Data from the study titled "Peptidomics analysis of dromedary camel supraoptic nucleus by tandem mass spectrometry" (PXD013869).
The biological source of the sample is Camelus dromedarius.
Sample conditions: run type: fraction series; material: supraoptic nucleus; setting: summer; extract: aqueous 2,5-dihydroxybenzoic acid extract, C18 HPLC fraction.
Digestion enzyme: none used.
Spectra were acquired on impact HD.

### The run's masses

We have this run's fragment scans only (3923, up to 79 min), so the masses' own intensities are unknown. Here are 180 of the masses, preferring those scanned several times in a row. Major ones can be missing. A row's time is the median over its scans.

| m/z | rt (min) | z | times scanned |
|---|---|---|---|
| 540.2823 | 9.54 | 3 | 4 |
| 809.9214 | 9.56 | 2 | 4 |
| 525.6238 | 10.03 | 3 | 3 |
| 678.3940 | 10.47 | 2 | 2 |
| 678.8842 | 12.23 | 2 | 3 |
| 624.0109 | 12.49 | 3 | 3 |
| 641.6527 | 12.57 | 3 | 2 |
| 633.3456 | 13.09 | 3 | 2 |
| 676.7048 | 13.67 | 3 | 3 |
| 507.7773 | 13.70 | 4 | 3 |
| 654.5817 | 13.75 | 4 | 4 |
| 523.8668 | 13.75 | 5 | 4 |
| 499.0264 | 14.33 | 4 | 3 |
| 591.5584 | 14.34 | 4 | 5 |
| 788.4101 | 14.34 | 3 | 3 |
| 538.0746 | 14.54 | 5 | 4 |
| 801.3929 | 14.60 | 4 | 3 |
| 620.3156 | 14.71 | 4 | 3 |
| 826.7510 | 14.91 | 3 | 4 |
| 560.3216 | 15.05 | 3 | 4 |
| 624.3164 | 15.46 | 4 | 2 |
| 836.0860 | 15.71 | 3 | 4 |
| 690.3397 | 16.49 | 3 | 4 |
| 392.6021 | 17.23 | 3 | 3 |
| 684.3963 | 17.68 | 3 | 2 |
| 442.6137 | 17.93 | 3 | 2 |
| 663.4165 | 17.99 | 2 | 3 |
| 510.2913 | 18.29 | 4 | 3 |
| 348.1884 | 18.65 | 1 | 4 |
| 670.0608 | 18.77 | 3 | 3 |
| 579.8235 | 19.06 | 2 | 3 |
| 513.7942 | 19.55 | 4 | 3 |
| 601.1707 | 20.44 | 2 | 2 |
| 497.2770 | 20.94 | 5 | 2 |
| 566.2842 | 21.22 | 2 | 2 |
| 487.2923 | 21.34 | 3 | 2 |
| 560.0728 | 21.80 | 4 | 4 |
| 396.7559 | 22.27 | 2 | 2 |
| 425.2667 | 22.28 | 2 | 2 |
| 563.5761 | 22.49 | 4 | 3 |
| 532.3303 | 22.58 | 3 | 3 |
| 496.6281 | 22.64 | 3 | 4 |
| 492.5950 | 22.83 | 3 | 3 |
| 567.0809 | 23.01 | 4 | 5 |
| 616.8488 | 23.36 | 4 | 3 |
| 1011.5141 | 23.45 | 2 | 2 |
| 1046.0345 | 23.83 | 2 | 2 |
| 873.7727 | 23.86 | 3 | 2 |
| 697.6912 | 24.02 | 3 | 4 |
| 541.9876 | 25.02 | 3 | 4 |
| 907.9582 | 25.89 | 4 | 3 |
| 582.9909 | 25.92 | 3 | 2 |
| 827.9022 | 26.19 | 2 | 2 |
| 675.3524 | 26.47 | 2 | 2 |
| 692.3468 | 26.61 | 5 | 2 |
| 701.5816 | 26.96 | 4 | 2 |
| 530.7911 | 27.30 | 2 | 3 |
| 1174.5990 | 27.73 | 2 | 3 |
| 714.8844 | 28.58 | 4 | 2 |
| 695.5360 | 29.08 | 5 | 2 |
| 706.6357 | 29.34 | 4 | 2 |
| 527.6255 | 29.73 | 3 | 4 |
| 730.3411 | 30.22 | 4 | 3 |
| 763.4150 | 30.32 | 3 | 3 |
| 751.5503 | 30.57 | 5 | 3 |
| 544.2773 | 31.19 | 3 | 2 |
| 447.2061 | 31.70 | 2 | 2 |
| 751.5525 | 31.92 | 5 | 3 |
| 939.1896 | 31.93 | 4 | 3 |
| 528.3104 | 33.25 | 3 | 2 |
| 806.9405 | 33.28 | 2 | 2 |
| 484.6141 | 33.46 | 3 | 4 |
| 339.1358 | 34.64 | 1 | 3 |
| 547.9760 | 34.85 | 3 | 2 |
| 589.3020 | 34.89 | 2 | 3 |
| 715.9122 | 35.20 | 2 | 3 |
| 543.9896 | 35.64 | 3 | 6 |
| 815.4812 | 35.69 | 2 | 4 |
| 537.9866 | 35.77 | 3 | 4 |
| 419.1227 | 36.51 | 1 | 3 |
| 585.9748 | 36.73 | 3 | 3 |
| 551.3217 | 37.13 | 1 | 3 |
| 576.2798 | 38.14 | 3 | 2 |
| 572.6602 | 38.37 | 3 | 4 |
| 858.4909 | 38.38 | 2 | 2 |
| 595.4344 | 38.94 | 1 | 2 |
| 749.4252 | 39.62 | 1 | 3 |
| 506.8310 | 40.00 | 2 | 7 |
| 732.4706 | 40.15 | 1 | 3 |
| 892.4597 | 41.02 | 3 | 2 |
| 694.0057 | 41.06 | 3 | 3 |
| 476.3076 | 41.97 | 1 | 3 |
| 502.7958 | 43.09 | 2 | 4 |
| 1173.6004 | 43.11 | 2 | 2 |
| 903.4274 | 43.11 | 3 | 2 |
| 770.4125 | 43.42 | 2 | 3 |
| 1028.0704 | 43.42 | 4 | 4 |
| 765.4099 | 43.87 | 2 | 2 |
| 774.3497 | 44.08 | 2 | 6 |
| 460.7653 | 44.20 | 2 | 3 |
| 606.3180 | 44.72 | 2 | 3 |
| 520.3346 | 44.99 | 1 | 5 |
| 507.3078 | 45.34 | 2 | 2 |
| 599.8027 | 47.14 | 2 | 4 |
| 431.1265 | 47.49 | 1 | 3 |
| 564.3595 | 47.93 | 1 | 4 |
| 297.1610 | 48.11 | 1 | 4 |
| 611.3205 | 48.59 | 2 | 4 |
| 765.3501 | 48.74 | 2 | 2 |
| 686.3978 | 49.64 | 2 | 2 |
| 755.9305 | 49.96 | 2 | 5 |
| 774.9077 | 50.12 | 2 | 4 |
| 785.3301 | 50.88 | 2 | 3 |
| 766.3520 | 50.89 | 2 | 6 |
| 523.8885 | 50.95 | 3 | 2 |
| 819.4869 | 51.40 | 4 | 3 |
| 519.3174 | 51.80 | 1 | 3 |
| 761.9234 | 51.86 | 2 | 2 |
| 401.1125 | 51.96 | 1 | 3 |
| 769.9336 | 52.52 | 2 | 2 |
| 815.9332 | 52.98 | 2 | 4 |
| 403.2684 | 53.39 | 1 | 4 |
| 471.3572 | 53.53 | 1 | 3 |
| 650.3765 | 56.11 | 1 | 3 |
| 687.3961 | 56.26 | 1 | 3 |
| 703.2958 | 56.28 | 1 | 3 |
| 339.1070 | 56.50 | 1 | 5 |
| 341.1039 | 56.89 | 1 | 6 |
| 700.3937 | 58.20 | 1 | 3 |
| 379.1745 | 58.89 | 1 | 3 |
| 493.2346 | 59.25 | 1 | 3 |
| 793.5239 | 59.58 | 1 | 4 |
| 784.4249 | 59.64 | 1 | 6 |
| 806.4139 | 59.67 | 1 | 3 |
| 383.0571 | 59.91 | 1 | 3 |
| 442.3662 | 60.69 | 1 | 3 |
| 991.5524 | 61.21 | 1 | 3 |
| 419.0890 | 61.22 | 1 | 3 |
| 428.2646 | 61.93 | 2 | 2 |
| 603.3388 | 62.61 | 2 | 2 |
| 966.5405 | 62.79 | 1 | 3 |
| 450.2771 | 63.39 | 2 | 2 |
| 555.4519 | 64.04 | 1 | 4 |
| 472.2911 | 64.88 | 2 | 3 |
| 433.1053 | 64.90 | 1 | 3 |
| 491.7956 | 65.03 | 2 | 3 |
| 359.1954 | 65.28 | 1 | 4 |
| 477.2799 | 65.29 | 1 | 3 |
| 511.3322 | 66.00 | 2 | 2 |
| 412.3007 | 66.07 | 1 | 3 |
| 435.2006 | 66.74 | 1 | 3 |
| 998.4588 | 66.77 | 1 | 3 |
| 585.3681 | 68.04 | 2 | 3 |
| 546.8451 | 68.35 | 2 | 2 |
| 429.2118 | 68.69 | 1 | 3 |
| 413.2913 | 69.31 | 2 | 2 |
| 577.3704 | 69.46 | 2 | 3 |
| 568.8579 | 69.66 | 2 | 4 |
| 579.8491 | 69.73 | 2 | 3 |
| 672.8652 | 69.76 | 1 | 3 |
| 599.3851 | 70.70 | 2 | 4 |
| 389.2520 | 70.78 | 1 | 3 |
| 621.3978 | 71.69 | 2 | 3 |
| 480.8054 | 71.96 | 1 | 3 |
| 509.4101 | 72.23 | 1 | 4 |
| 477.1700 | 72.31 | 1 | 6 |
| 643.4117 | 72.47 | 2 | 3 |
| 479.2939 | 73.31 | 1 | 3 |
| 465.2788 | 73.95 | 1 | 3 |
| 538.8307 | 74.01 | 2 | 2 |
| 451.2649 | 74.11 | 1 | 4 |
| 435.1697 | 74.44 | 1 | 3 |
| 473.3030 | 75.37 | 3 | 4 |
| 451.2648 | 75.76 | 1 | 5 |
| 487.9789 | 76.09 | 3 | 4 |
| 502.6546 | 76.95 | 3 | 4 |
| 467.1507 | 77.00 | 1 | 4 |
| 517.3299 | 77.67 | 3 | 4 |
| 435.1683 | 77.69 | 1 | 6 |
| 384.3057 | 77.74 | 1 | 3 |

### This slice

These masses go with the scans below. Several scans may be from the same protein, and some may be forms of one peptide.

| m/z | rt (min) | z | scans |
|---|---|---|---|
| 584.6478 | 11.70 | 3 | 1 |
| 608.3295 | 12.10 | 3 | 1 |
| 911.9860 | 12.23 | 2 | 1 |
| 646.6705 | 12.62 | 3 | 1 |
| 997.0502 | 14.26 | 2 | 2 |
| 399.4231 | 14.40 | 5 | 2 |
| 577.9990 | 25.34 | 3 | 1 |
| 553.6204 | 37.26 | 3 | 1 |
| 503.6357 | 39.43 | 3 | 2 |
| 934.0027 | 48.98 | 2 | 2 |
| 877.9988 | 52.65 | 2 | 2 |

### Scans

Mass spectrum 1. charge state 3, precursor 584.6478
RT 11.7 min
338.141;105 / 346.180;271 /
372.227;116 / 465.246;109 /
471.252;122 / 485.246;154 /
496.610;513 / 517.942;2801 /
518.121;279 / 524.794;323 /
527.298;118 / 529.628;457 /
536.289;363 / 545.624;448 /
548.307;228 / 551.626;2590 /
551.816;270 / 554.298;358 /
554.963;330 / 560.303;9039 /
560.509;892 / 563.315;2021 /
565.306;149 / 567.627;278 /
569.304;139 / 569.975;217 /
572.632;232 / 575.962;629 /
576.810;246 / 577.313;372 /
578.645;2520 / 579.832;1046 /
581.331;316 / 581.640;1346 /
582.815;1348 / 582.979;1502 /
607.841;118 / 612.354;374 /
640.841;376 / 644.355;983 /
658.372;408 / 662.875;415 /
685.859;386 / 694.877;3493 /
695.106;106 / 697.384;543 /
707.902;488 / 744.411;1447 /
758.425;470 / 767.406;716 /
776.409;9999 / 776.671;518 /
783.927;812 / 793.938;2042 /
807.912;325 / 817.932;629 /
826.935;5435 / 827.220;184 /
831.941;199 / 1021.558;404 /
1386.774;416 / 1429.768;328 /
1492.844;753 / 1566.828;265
Putative peptide: VTYTEHAKRKTVTAM(+15.99) (0.99)
Matched peaks:
m/z 338.141: y3
m/z 579.832: y10 2+
m/z 644.355: y11 2+
m/z 694.877: y12 2+
m/z 776.409: y13 2+
m/z 517.942: y13 3+
m/z 826.935: y14 2+
m/z 551.626: y14 3+
m/z 465.246: b4
m/z 607.841: b10 2+
m/z 658.372: b11 2+
m/z 707.902: b12 2+
m/z 758.425: b13 2+
m/z 793.938: b14 2+
m/z 612.354: y11-CH4SO 2+
m/z 662.875: y12-CH4SO 2+
m/z 744.411: y13-CH4SO 2+
m/z 767.406: y13-H2O 2+
m/z 817.932: y14-H2O 2+
m/z 346.180: b3-H2O
m/z 563.315: precursor-CH4SO 3+
m/z 578.645: precursor-H2O 3+

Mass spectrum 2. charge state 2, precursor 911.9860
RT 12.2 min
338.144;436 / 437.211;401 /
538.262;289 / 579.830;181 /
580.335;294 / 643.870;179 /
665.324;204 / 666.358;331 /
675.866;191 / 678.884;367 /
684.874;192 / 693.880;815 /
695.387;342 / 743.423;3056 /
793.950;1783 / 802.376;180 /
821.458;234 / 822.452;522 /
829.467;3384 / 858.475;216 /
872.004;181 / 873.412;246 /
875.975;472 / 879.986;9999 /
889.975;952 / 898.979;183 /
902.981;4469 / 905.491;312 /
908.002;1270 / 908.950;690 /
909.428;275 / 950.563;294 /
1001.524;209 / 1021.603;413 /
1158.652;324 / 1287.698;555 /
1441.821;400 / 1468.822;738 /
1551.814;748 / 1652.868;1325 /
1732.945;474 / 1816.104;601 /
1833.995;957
Relative to scan 1, the neutral mass is about 71.04 Da heavier. Shared peaks include that scan's y3 and y10 2+. Moved by the same mass, divided by the ion's charge: that scan's b11 2+ to 693.880 (b12 2+ here), b12 2+ to 743.423 (b13 2+ here), b13 2+ to 793.950 (b14 2+ here), b14 2+ to 829.467 (b15 2+ here).
Putative peptide: AVTYTEHAKRKTVTAM(+15.99) (0.99)
Matched peaks:
m/z 338.144: y3
m/z 437.211: y4
m/z 538.262: y5
m/z 666.358: y6
m/z 822.452: y7
m/z 950.563: y8
m/z 1021.603: y9
m/z 1158.652: y10
m/z 579.830: y10 2+
m/z 1287.698: y11
m/z 1551.814: y13
m/z 1652.868: y14
m/z 665.324: b6
m/z 802.376: b7
m/z 873.412: b8
m/z 1001.524: b9
m/z 693.880: b12 2+
m/z 743.423: b13 2+
m/z 793.950: b14 2+
m/z 829.467: b15 2+
m/z 684.874: b12-H2O 2+
m/z 1468.822: b13-NH3
m/z 879.986: precursor-CH4SO 2+
m/z 902.981: precursor-H2O 2+

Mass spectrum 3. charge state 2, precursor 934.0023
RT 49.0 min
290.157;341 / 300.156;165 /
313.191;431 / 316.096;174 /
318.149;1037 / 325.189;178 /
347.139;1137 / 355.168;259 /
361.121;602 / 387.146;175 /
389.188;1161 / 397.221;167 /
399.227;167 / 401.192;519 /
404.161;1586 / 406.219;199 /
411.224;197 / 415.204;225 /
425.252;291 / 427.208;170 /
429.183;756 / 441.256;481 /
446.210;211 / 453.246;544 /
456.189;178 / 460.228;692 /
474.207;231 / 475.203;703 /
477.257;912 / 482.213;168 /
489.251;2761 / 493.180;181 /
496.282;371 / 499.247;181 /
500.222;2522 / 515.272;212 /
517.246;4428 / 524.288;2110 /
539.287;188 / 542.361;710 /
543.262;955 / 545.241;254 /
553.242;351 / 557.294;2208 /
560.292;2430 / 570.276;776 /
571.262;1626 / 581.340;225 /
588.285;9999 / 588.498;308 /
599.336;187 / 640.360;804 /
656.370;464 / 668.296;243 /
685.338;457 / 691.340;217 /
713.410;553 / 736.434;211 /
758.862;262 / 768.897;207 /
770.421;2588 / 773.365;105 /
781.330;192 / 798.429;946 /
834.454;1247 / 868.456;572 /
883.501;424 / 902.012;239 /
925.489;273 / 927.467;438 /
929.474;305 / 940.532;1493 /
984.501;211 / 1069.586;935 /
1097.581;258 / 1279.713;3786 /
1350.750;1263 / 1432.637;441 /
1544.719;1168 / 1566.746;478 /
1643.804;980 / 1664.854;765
Putative peptide: AQM(+15.99)GLAPLEGIGRPEQAL (0.99)
Matched peaks:
m/z 460.228: y4
m/z 557.294: y5
m/z 713.410: y6
m/z 770.421: y7
m/z 883.501: y8
m/z 940.532: y9
m/z 1069.586: y10
m/z 1279.713: y12
m/z 640.360: y12 2+
m/z 1350.750: y13
m/z 834.454: y16 2+
m/z 347.139: b3
m/z 404.161: b4
m/z 517.246: b5
m/z 588.285: b6
m/z 685.338: b7
m/z 798.429: b8
m/z 927.467: b9
m/z 984.501: b10
m/z 1097.581: b11
m/z 768.897: b15 2+
m/z 1664.854: b16
m/z 868.456: b17 2+
m/z 313.191: y3-H2O
m/z 539.287: y5-H2O
m/z 387.146: b4-NH3
m/z 453.246: b5-CH4SO
m/z 499.247: b5-H2O
m/z 500.222: b5-NH3
m/z 524.288: b6-CH4SO
m/z 570.276: b6-H2O
m/z 571.262: b6-NH3
m/z 668.296: b7-NH3
m/z 489.251: a5
m/z 560.292: a6
m/z 925.489: precursor-NH3 2+
m/z 300.156: int(LEG)
m/z 318.149: int(M(+15.99)GL)
m/z 355.168: int(PEQ)
m/z 389.188: int(M(+15.99)GLA)
m/z 411.224: int(APLE)
m/z 446.210: int(QM(+15.99)GL)

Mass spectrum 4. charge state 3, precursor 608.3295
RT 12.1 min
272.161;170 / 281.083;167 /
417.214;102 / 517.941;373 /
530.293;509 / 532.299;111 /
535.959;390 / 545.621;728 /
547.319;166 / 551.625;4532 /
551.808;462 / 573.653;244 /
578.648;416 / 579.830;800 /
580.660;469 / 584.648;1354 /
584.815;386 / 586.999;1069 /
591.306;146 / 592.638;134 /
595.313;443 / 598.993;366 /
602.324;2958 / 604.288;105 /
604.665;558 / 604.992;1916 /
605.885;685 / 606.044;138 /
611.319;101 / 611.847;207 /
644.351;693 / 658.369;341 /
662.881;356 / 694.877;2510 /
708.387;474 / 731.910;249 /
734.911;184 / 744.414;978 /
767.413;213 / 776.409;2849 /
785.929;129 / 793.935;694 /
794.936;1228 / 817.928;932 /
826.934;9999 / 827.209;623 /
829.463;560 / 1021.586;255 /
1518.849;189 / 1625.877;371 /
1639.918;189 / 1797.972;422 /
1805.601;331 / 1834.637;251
Same neutral mass as scan 2, in a different charge state and at about the same time. The peaks in common include that scan's b15 2+, y9 and y10 2+.
Putative peptide: AVTYTEHAKRKTVTAM(+15.99) (0.99)
Matched peaks:
m/z 1021.586: y9
m/z 579.830: y10 2+
m/z 644.351: y11 2+
m/z 694.877: y12 2+
m/z 776.409: y13 2+
m/z 517.941: y13 3+
m/z 826.934: y14 2+
m/z 551.625: y14 3+
m/z 584.648: y15 3+
m/z 272.161: b3
m/z 829.463: b15 2+
m/z 662.881: y12-CH4SO 2+
m/z 744.414: y13-CH4SO 2+
m/z 794.936: y14-CH4SO 2+
m/z 817.928: y14-H2O 2+
m/z 417.214: b4-H2O
m/z 734.911: b13-NH3 2+
m/z 1639.918: b15-H2O
m/z 586.999: precursor-CH4SO 3+
m/z 602.324: precursor-H2O 3+

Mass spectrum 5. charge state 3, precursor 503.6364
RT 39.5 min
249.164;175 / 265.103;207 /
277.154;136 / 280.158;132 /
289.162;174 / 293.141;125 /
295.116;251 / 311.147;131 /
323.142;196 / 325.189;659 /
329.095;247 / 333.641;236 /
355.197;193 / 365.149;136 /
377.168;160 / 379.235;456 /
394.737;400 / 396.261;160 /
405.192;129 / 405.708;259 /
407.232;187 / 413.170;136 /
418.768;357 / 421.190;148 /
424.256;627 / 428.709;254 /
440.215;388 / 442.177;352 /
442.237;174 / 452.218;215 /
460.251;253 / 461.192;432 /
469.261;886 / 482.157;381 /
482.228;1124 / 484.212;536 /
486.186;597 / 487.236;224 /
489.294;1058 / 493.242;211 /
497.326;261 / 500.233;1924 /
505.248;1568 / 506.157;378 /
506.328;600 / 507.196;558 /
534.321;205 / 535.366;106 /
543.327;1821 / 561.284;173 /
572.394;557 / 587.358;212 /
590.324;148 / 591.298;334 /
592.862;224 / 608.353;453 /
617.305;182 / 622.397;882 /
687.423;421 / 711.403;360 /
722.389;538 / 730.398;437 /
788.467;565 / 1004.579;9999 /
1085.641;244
Putative peptide: PNLVPSITDKRIVG (0.90)
Matched peaks:
m/z 572.394: y5
m/z 687.423: y6
m/z 788.467: y7
m/z 394.737: y7 2+
m/z 1085.641: y10
m/z 543.327: y10 2+
m/z 592.862: y11 2+
m/z 325.189: b3
m/z 424.256: b4
m/z 608.353: b6
m/z 534.321: y10-H2O 2+
m/z 407.232: b4-NH3
m/z 590.324: b6-H2O
m/z 396.261: a4

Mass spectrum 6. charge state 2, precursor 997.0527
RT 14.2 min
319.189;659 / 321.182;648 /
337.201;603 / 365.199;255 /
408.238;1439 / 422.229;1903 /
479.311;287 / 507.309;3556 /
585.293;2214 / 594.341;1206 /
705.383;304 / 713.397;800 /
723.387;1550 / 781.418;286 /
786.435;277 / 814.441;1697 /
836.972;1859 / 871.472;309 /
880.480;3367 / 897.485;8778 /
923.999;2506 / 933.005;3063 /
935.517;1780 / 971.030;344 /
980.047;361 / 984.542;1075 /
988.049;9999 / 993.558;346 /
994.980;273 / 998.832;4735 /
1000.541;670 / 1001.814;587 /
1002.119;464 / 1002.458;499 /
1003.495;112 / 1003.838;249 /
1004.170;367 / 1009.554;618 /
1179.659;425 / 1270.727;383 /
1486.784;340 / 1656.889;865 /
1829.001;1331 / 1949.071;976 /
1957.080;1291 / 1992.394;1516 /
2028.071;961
Putative peptide: AKHAVSEGTKAVTKYTSSK (0.99)
Matched peaks:
m/z 321.182: y3
m/z 422.229: y4
m/z 585.293: y5
m/z 713.397: y6
m/z 814.441: y7
m/z 984.542: y9
m/z 1270.727: y12
m/z 1486.784: y14
m/z 1656.889: y16
m/z 897.485: y17 2+
m/z 337.201: b3
m/z 408.238: b4
m/z 507.309: b5
m/z 594.341: b6
m/z 723.387: b7
m/z 1009.554: b10
m/z 1179.659: b12
m/z 786.435: b15 2+
m/z 836.972: b16 2+
m/z 880.480: b17 2+
m/z 923.999: b18 2+
m/z 319.189: b3-H2O
m/z 705.383: b7-H2O
m/z 871.472: b17-H2O 2+
m/z 1829.001: b18-H2O
m/z 479.311: a5
m/z 988.049: precursor-H2O 2+

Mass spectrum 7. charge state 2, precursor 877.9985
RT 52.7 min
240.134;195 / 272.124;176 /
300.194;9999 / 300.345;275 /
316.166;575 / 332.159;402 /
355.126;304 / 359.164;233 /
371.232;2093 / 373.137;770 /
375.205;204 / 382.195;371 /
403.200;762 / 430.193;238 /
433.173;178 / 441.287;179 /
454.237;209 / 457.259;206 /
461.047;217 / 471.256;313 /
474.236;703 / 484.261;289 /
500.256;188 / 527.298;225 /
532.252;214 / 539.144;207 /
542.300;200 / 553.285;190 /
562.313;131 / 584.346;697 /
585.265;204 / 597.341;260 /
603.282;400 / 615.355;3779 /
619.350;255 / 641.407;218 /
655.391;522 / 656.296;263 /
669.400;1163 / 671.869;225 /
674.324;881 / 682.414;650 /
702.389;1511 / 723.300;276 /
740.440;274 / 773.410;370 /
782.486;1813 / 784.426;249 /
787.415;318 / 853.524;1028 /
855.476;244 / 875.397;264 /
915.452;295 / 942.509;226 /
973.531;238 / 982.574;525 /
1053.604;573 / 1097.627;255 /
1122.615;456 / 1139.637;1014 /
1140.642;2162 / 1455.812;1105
Putative peptide: VVKNEVIAEASPFAPAL (0.99)
Matched peaks:
m/z 300.194: y3
m/z 371.232: y4
m/z 615.355: y6
m/z 702.389: y7
m/z 441.287: b4
m/z 669.400: b6
m/z 782.486: b7
m/z 853.524: b8
m/z 982.574: b9
m/z 1053.604: b10
m/z 527.298: b10 2+
m/z 1140.642: b11
m/z 619.350: b12 2+
m/z 1455.812: b14
m/z 1122.615: b11-H2O
m/z 562.313: b11-NH3 2+
m/z 641.407: a6
m/z 240.134: int(APA)
m/z 272.124: int(AEA)
m/z 316.166: int(PFA)
m/z 332.159: int(SPF)
m/z 359.164: int(AEAS)
m/z 403.200: int(ASPF)
m/z 471.256: int(VKNE)
m/z 484.261: int(PFAPA)

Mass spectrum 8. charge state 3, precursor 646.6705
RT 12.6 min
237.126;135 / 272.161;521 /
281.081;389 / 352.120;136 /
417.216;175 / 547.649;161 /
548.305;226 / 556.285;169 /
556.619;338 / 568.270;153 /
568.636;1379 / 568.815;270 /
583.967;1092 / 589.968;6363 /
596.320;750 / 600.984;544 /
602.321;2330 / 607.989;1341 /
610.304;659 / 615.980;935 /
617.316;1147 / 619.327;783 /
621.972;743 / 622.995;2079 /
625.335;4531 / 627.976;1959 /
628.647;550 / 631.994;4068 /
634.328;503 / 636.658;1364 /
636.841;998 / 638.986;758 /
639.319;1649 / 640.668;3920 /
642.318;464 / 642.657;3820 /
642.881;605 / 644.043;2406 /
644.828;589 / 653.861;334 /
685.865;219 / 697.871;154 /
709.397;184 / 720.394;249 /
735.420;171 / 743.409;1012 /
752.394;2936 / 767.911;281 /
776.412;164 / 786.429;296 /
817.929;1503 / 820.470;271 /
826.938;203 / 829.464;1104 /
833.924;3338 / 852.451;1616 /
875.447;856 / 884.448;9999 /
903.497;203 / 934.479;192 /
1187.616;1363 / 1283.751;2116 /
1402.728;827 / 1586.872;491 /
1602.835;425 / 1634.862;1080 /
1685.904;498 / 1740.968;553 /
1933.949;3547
Relative to scan 4, the neutral mass is about 115.02 Da heavier. Shared peaks include scan 4's b3 and b15 2+. Shifted by that mass, divided by the ion's charge: that scan's y12 2+ to 752.394 (y13 2+ here), y13 2+ to 833.924 (y14 2+ here), y13 3+ to 556.285 (y14 3+ here), y14 2+ to 884.448 (y15 2+ here), y14 3+ to 589.968 (y15 3+ here).
Putative peptide: AVTYTEHAKRKTVTAM(+15.99)D (0.99)
Matched peaks:
m/z 281.081: y2
m/z 352.120: y3
m/z 568.815: y10 2+
m/z 1402.728: y12
m/z 752.394: y13 2+
m/z 833.924: y14 2+
m/z 556.285: y14 3+
m/z 884.448: y15 2+
m/z 589.968: y15 3+
m/z 622.995: y16 3+
m/z 272.161: b3
m/z 743.409: b13 2+
m/z 1586.872: b14
m/z 829.464: b15 2+
m/z 720.394: y13-CH4SO 2+
m/z 1602.835: y14-CH4SO
m/z 852.451: y15-CH4SO 2+
m/z 875.447: y15-H2O 2+
m/z 417.216: b4-H2O
m/z 820.470: b15-H2O 2+
m/z 1740.968: b16-CH4SO
m/z 625.335: precursor-CH4SO 3+
m/z 640.668: precursor-H2O 3+
m/z 556.619: y14 3+ isotope

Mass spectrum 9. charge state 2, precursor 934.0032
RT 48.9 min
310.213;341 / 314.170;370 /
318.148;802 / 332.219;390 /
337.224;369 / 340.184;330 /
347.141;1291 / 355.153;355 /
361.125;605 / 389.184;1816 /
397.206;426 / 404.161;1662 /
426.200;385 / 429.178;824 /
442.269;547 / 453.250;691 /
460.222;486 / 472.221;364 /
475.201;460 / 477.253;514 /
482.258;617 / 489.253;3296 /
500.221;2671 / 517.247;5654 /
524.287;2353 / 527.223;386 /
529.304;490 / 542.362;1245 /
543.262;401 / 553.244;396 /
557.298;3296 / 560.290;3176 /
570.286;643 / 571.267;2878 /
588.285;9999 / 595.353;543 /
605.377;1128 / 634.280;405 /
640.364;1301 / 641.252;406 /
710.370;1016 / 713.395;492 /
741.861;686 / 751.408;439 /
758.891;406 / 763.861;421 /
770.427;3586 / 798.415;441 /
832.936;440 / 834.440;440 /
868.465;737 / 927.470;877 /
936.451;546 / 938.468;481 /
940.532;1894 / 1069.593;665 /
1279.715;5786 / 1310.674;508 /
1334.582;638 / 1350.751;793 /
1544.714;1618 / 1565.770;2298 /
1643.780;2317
Same precursor as scan 3 and at about the same time. The peaks in common include scan 3's y6, y7, y9, y10, y12, y12 2+, y13 and y16 2+.
Putative peptide: AQM(+15.99)GLAPLEGIGRPEQAL (0.99)
Matched peaks:
m/z 557.298: y5
m/z 713.395: y6
m/z 770.427: y7
m/z 940.532: y9
m/z 1069.593: y10
m/z 1279.715: y12
m/z 640.364: y12 2+
m/z 1350.751: y13
m/z 834.440: y16 2+
m/z 347.141: b3
m/z 404.161: b4
m/z 517.247: b5
m/z 588.285: b6
m/z 798.415: b8
m/z 927.470: b9
m/z 1310.674: b13
m/z 832.936: b16 2+
m/z 868.465: b17 2+
m/z 314.170: y3-NH3
m/z 453.250: b5-CH4SO
m/z 500.221: b5-NH3
m/z 524.287: b6-CH4SO
m/z 570.286: b6-H2O
m/z 571.267: b6-NH3
m/z 489.253: a5
m/z 560.290: a6
m/z 318.148: int(M(+15.99)GL)
m/z 340.184: int(PLE)
m/z 389.184: int(M(+15.99)GLA)
m/z 397.206: int(PLEG)
m/z 426.200: int(PEQA)

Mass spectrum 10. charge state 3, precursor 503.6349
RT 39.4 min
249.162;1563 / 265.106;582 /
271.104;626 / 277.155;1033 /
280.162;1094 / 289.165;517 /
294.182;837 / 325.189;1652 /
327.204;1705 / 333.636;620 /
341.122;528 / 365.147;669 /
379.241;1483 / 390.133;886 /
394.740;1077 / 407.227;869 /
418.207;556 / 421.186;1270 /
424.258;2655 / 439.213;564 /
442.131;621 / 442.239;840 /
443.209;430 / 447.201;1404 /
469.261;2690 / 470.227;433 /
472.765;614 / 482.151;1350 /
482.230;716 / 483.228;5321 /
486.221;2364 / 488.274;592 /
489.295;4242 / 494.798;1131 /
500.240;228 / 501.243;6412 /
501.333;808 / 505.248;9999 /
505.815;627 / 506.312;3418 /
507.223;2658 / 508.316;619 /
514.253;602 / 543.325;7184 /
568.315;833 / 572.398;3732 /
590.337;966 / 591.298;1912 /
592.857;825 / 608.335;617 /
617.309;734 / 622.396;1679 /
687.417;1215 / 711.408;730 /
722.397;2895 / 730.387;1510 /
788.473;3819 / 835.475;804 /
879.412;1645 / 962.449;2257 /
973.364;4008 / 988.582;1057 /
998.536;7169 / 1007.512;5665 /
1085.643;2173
Same precursor as scan 5 and at about the same time. The peaks in common include that scan's b4, y5, y6, y7, y7 2+, y10, y10 2+ and y11 2+.
Putative peptide: PNLVPSITDKRIVG (0.99)
Matched peaks:
m/z 572.398: y5
m/z 687.417: y6
m/z 788.473: y7
m/z 394.740: y7 2+
m/z 988.582: y9
m/z 494.798: y9 2+
m/z 1085.643: y10
m/z 543.325: y10 2+
m/z 592.857: y11 2+
m/z 325.189: b3
m/z 424.258: b4
m/z 608.335: b6
m/z 407.227: b4-NH3
m/z 590.337: b6-H2O
m/z 327.204: int(NLV)
m/z 514.253: int(PSITD)

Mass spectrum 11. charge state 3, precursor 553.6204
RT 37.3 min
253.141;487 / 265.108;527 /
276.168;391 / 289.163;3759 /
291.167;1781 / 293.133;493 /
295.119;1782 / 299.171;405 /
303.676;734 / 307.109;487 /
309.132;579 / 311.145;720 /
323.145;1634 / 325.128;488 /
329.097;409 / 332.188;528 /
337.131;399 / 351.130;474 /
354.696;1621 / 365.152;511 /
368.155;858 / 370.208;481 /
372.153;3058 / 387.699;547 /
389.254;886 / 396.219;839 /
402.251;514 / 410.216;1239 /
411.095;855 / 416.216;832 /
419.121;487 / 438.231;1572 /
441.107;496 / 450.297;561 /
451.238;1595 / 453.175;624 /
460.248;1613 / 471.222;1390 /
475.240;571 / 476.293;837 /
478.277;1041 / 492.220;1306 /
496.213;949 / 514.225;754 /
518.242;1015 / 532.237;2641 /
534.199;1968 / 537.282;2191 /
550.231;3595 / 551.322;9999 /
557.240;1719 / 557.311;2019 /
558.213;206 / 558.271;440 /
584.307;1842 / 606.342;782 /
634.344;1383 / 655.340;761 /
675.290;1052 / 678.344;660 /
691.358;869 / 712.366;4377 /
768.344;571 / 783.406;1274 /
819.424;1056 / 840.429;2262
Putative peptide: PKGFGFGQGAGALVHSE (0.99)
Matched peaks:
m/z 372.153: y3
m/z 471.222: y4
m/z 584.307: y5
m/z 655.340: y6
m/z 712.366: y7
m/z 783.406: y8
m/z 840.429: y9
m/z 634.344: b6
m/z 691.358: b7
m/z 819.424: b8
m/z 410.216: b8 2+
m/z 606.342: a6

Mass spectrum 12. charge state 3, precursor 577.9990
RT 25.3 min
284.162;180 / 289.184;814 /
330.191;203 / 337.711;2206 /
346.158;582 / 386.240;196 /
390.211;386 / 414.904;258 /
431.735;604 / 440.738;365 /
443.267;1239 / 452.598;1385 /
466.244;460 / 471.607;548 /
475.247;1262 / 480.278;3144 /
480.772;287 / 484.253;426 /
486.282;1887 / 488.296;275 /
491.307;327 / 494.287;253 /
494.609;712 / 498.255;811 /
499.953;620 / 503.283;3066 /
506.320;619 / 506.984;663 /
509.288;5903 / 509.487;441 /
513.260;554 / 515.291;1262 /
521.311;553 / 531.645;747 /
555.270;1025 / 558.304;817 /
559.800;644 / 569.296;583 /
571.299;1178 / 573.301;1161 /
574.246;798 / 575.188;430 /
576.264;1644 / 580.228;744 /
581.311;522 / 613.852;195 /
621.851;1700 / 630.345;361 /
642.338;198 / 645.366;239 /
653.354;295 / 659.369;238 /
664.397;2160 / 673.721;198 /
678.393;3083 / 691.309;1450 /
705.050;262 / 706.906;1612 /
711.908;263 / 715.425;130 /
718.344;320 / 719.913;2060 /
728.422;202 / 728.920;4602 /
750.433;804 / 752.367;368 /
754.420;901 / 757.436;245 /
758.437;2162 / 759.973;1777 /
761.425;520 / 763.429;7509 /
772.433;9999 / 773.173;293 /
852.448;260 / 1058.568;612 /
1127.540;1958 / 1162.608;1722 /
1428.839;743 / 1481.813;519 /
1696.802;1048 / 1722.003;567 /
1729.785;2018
Putative peptide: HRIVAPPGGRSNITSLG (0.99)
Matched peaks:
m/z 1058.568: y11
m/z 719.913: y15 2+
m/z 480.278: y15 3+
m/z 506.320: b4
m/z 289.184: b5 2+
m/z 337.711: b6 2+
m/z 386.240: b7 2+
m/z 443.267: b9 2+
m/z 521.311: b10 2+
m/z 621.851: b12 2+
m/z 678.393: b13 2+
m/z 728.920: b14 2+
m/z 772.433: b15 2+
m/z 763.429: b15-H2O 2+

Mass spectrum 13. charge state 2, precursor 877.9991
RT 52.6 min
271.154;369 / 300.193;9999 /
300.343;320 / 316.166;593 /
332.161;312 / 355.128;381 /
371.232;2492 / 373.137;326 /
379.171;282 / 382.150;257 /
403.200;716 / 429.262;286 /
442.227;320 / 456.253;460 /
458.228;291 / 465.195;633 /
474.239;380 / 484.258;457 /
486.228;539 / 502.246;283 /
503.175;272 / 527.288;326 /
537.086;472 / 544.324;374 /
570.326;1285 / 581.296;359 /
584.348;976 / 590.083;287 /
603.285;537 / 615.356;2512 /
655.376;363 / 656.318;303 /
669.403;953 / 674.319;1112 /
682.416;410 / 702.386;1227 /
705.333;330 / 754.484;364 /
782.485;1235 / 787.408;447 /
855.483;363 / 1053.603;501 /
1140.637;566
Same precursor as scan 7 and at about the same time. The peaks in common include scan 7's b6, b7, b10, b11, y3, y4, y6 and y7.
Putative peptide: VVKNEVIAEASPFAPAL (0.90)
Matched peaks:
m/z 300.193: y3
m/z 371.232: y4
m/z 615.356: y6
m/z 702.386: y7
m/z 570.326: b5
m/z 669.403: b6
m/z 782.485: b7
m/z 1053.603: b10
m/z 1140.637: b11
m/z 754.484: a7
m/z 316.166: int(PFA)
m/z 332.161: int(SPF)
m/z 403.200: int(ASPF)
m/z 456.253: int(NEVI)
m/z 484.258: int(PFAPA)

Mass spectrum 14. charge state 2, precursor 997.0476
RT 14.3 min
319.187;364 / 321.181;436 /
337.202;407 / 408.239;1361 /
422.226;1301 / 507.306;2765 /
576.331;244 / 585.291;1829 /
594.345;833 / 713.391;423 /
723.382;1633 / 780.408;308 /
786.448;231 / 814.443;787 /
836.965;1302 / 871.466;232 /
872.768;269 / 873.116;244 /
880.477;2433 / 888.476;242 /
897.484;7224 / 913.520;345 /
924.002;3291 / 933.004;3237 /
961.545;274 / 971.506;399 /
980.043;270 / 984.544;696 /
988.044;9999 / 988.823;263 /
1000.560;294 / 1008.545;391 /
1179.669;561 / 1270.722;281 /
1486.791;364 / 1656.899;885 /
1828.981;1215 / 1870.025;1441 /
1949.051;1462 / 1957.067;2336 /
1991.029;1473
The same precursor as scan 6 and at about the same time. Recurring here: scan 6's y5, y6, y7, y9, y12, y14, y16 and y17 2+.
Putative peptide: AKHAVSEGTKAVTKYTSSK (0.99)
Matched peaks:
m/z 321.181: y3
m/z 422.226: y4
m/z 585.291: y5
m/z 713.391: y6
m/z 814.443: y7
m/z 913.520: y8
m/z 984.544: y9
m/z 1270.722: y12
m/z 1486.791: y14
m/z 1656.899: y16
m/z 897.484: y17 2+
m/z 961.545: y18 2+
m/z 337.202: b3
m/z 408.239: b4
m/z 507.306: b5
m/z 594.345: b6
m/z 723.382: b7
m/z 780.408: b8
m/z 1179.669: b12
m/z 786.448: b15 2+
m/z 836.965: b16 2+
m/z 880.477: b17 2+
m/z 924.002: b18 2+
m/z 888.476: y17-H2O 2+
m/z 319.187: b3-H2O
m/z 576.331: b6-H2O
m/z 871.466: b17-H2O 2+
m/z 1828.981: b18-H2O
m/z 988.044: precursor-H2O 2+

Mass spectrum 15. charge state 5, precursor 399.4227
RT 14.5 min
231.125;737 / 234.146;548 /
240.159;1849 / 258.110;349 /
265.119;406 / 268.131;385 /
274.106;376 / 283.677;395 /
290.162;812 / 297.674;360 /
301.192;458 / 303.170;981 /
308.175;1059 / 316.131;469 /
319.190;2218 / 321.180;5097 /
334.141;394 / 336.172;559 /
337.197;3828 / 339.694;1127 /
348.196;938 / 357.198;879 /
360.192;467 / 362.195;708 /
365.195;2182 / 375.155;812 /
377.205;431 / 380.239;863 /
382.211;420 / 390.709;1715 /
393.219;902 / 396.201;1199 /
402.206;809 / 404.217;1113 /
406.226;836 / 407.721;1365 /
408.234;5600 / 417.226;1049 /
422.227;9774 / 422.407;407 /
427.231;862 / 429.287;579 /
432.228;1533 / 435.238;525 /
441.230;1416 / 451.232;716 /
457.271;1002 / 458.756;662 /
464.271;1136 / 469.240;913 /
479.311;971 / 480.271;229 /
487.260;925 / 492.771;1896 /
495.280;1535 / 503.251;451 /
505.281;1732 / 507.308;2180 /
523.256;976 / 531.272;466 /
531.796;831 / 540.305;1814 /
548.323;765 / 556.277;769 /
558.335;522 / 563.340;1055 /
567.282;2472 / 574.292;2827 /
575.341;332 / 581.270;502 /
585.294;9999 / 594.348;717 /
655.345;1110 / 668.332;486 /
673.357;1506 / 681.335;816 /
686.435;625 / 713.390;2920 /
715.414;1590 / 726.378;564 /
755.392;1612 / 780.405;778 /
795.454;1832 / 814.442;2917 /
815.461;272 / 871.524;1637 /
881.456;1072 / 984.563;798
The same neutral mass as scan 14, in a different charge state and at about the same time. Recurring here: scan 14's b5, b6, b8, y3, y4, y5, y6 and y7.
Putative peptide: AKHAVSEGTKAVTKYTSSK (0.99)
Matched peaks:
m/z 234.146: y2
m/z 321.180: y3
m/z 422.227: y4
m/z 585.294: y5
m/z 713.390: y6
m/z 357.198: y6 2+
m/z 814.442: y7
m/z 407.721: y7 2+
m/z 492.771: y9 2+
m/z 337.197: b3
m/z 408.234: b4
m/z 507.308: b5
m/z 594.348: b6
m/z 297.674: b6 2+
m/z 362.195: b7 2+
m/z 780.405: b8
m/z 390.709: b8 2+
m/z 881.456: b9
m/z 441.230: b9 2+
m/z 505.281: b10 2+
m/z 303.170: y3-H2O
m/z 404.217: y4-H2O
m/z 567.282: y5-H2O
m/z 348.196: y6-H2O 2+
m/z 319.190: b3-H2O
m/z 432.228: b9-H2O 2+
m/z 531.796: b11-H2O 2+
m/z 380.239: a4
m/z 479.311: a5
m/z 265.119: int(YT)
m/z 274.106: int(SEG)
m/z 301.192: int(TKA)
m/z 308.175: int(HAV)
m/z 375.155: int(SEGT)
m/z 393.219: int(TKY)

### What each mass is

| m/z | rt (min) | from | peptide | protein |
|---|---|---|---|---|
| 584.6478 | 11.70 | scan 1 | VTYTEHAKRKTVTAM(+15.99) | Histone H4 (A0A5N4CT25) |
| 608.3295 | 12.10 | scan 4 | AVTYTEHAKRKTVTAM(+15.99) | Histone H4 (A0A5N4CT25) |
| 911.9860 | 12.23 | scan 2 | AVTYTEHAKRKTVTAM(+15.99) | Histone H4 (A0A5N4CT25) |
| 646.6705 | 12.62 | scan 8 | AVTYTEHAKRKTVTAM(+15.99)D | Histone H4 (A0A5N4CT25) |
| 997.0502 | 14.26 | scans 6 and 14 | AKHAVSEGTKAVTKYTSSK | Histone H4 (A0A5N4CT25) |
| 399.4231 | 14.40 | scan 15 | AKHAVSEGTKAVTKYTSSK | Histone H4 (A0A5N4CT25) |
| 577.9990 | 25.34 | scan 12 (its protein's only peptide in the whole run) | HRIVAPPGGRSNITSLG | Dihydropyrimidinase-related protein 1 (A0A5N4EH84) (rests on one peptide) |
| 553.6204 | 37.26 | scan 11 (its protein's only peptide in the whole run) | PKGFGFGQGAGALVHSE | Cysteine and glycine-rich protein 1 (A0A5N4CIL2) (rests on one peptide) |
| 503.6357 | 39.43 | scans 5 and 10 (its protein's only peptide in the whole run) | PNLVPSITDKRIVG | Cytochrome c oxidase subunit 5B, mitochondrial (A0A5N4CDV7) (rests on one peptide) |
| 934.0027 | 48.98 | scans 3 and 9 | AQM(+15.99)GLAPLEGIGRPEQAL | Agouti-related protein (A0A5N4DUM5) |
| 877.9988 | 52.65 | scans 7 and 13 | VVKNEVIAEASPFAPAL | Microtubule-associated protein (A0A5N4E6K7) |

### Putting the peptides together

- Scans 1, 2, 4, 6, 8, 14 and 15: 4 peptides of Histone H4 (Cadr_000022244, A0A5N4CT25). These scans cover residues 146-164 and 290-306 of its 323 residues.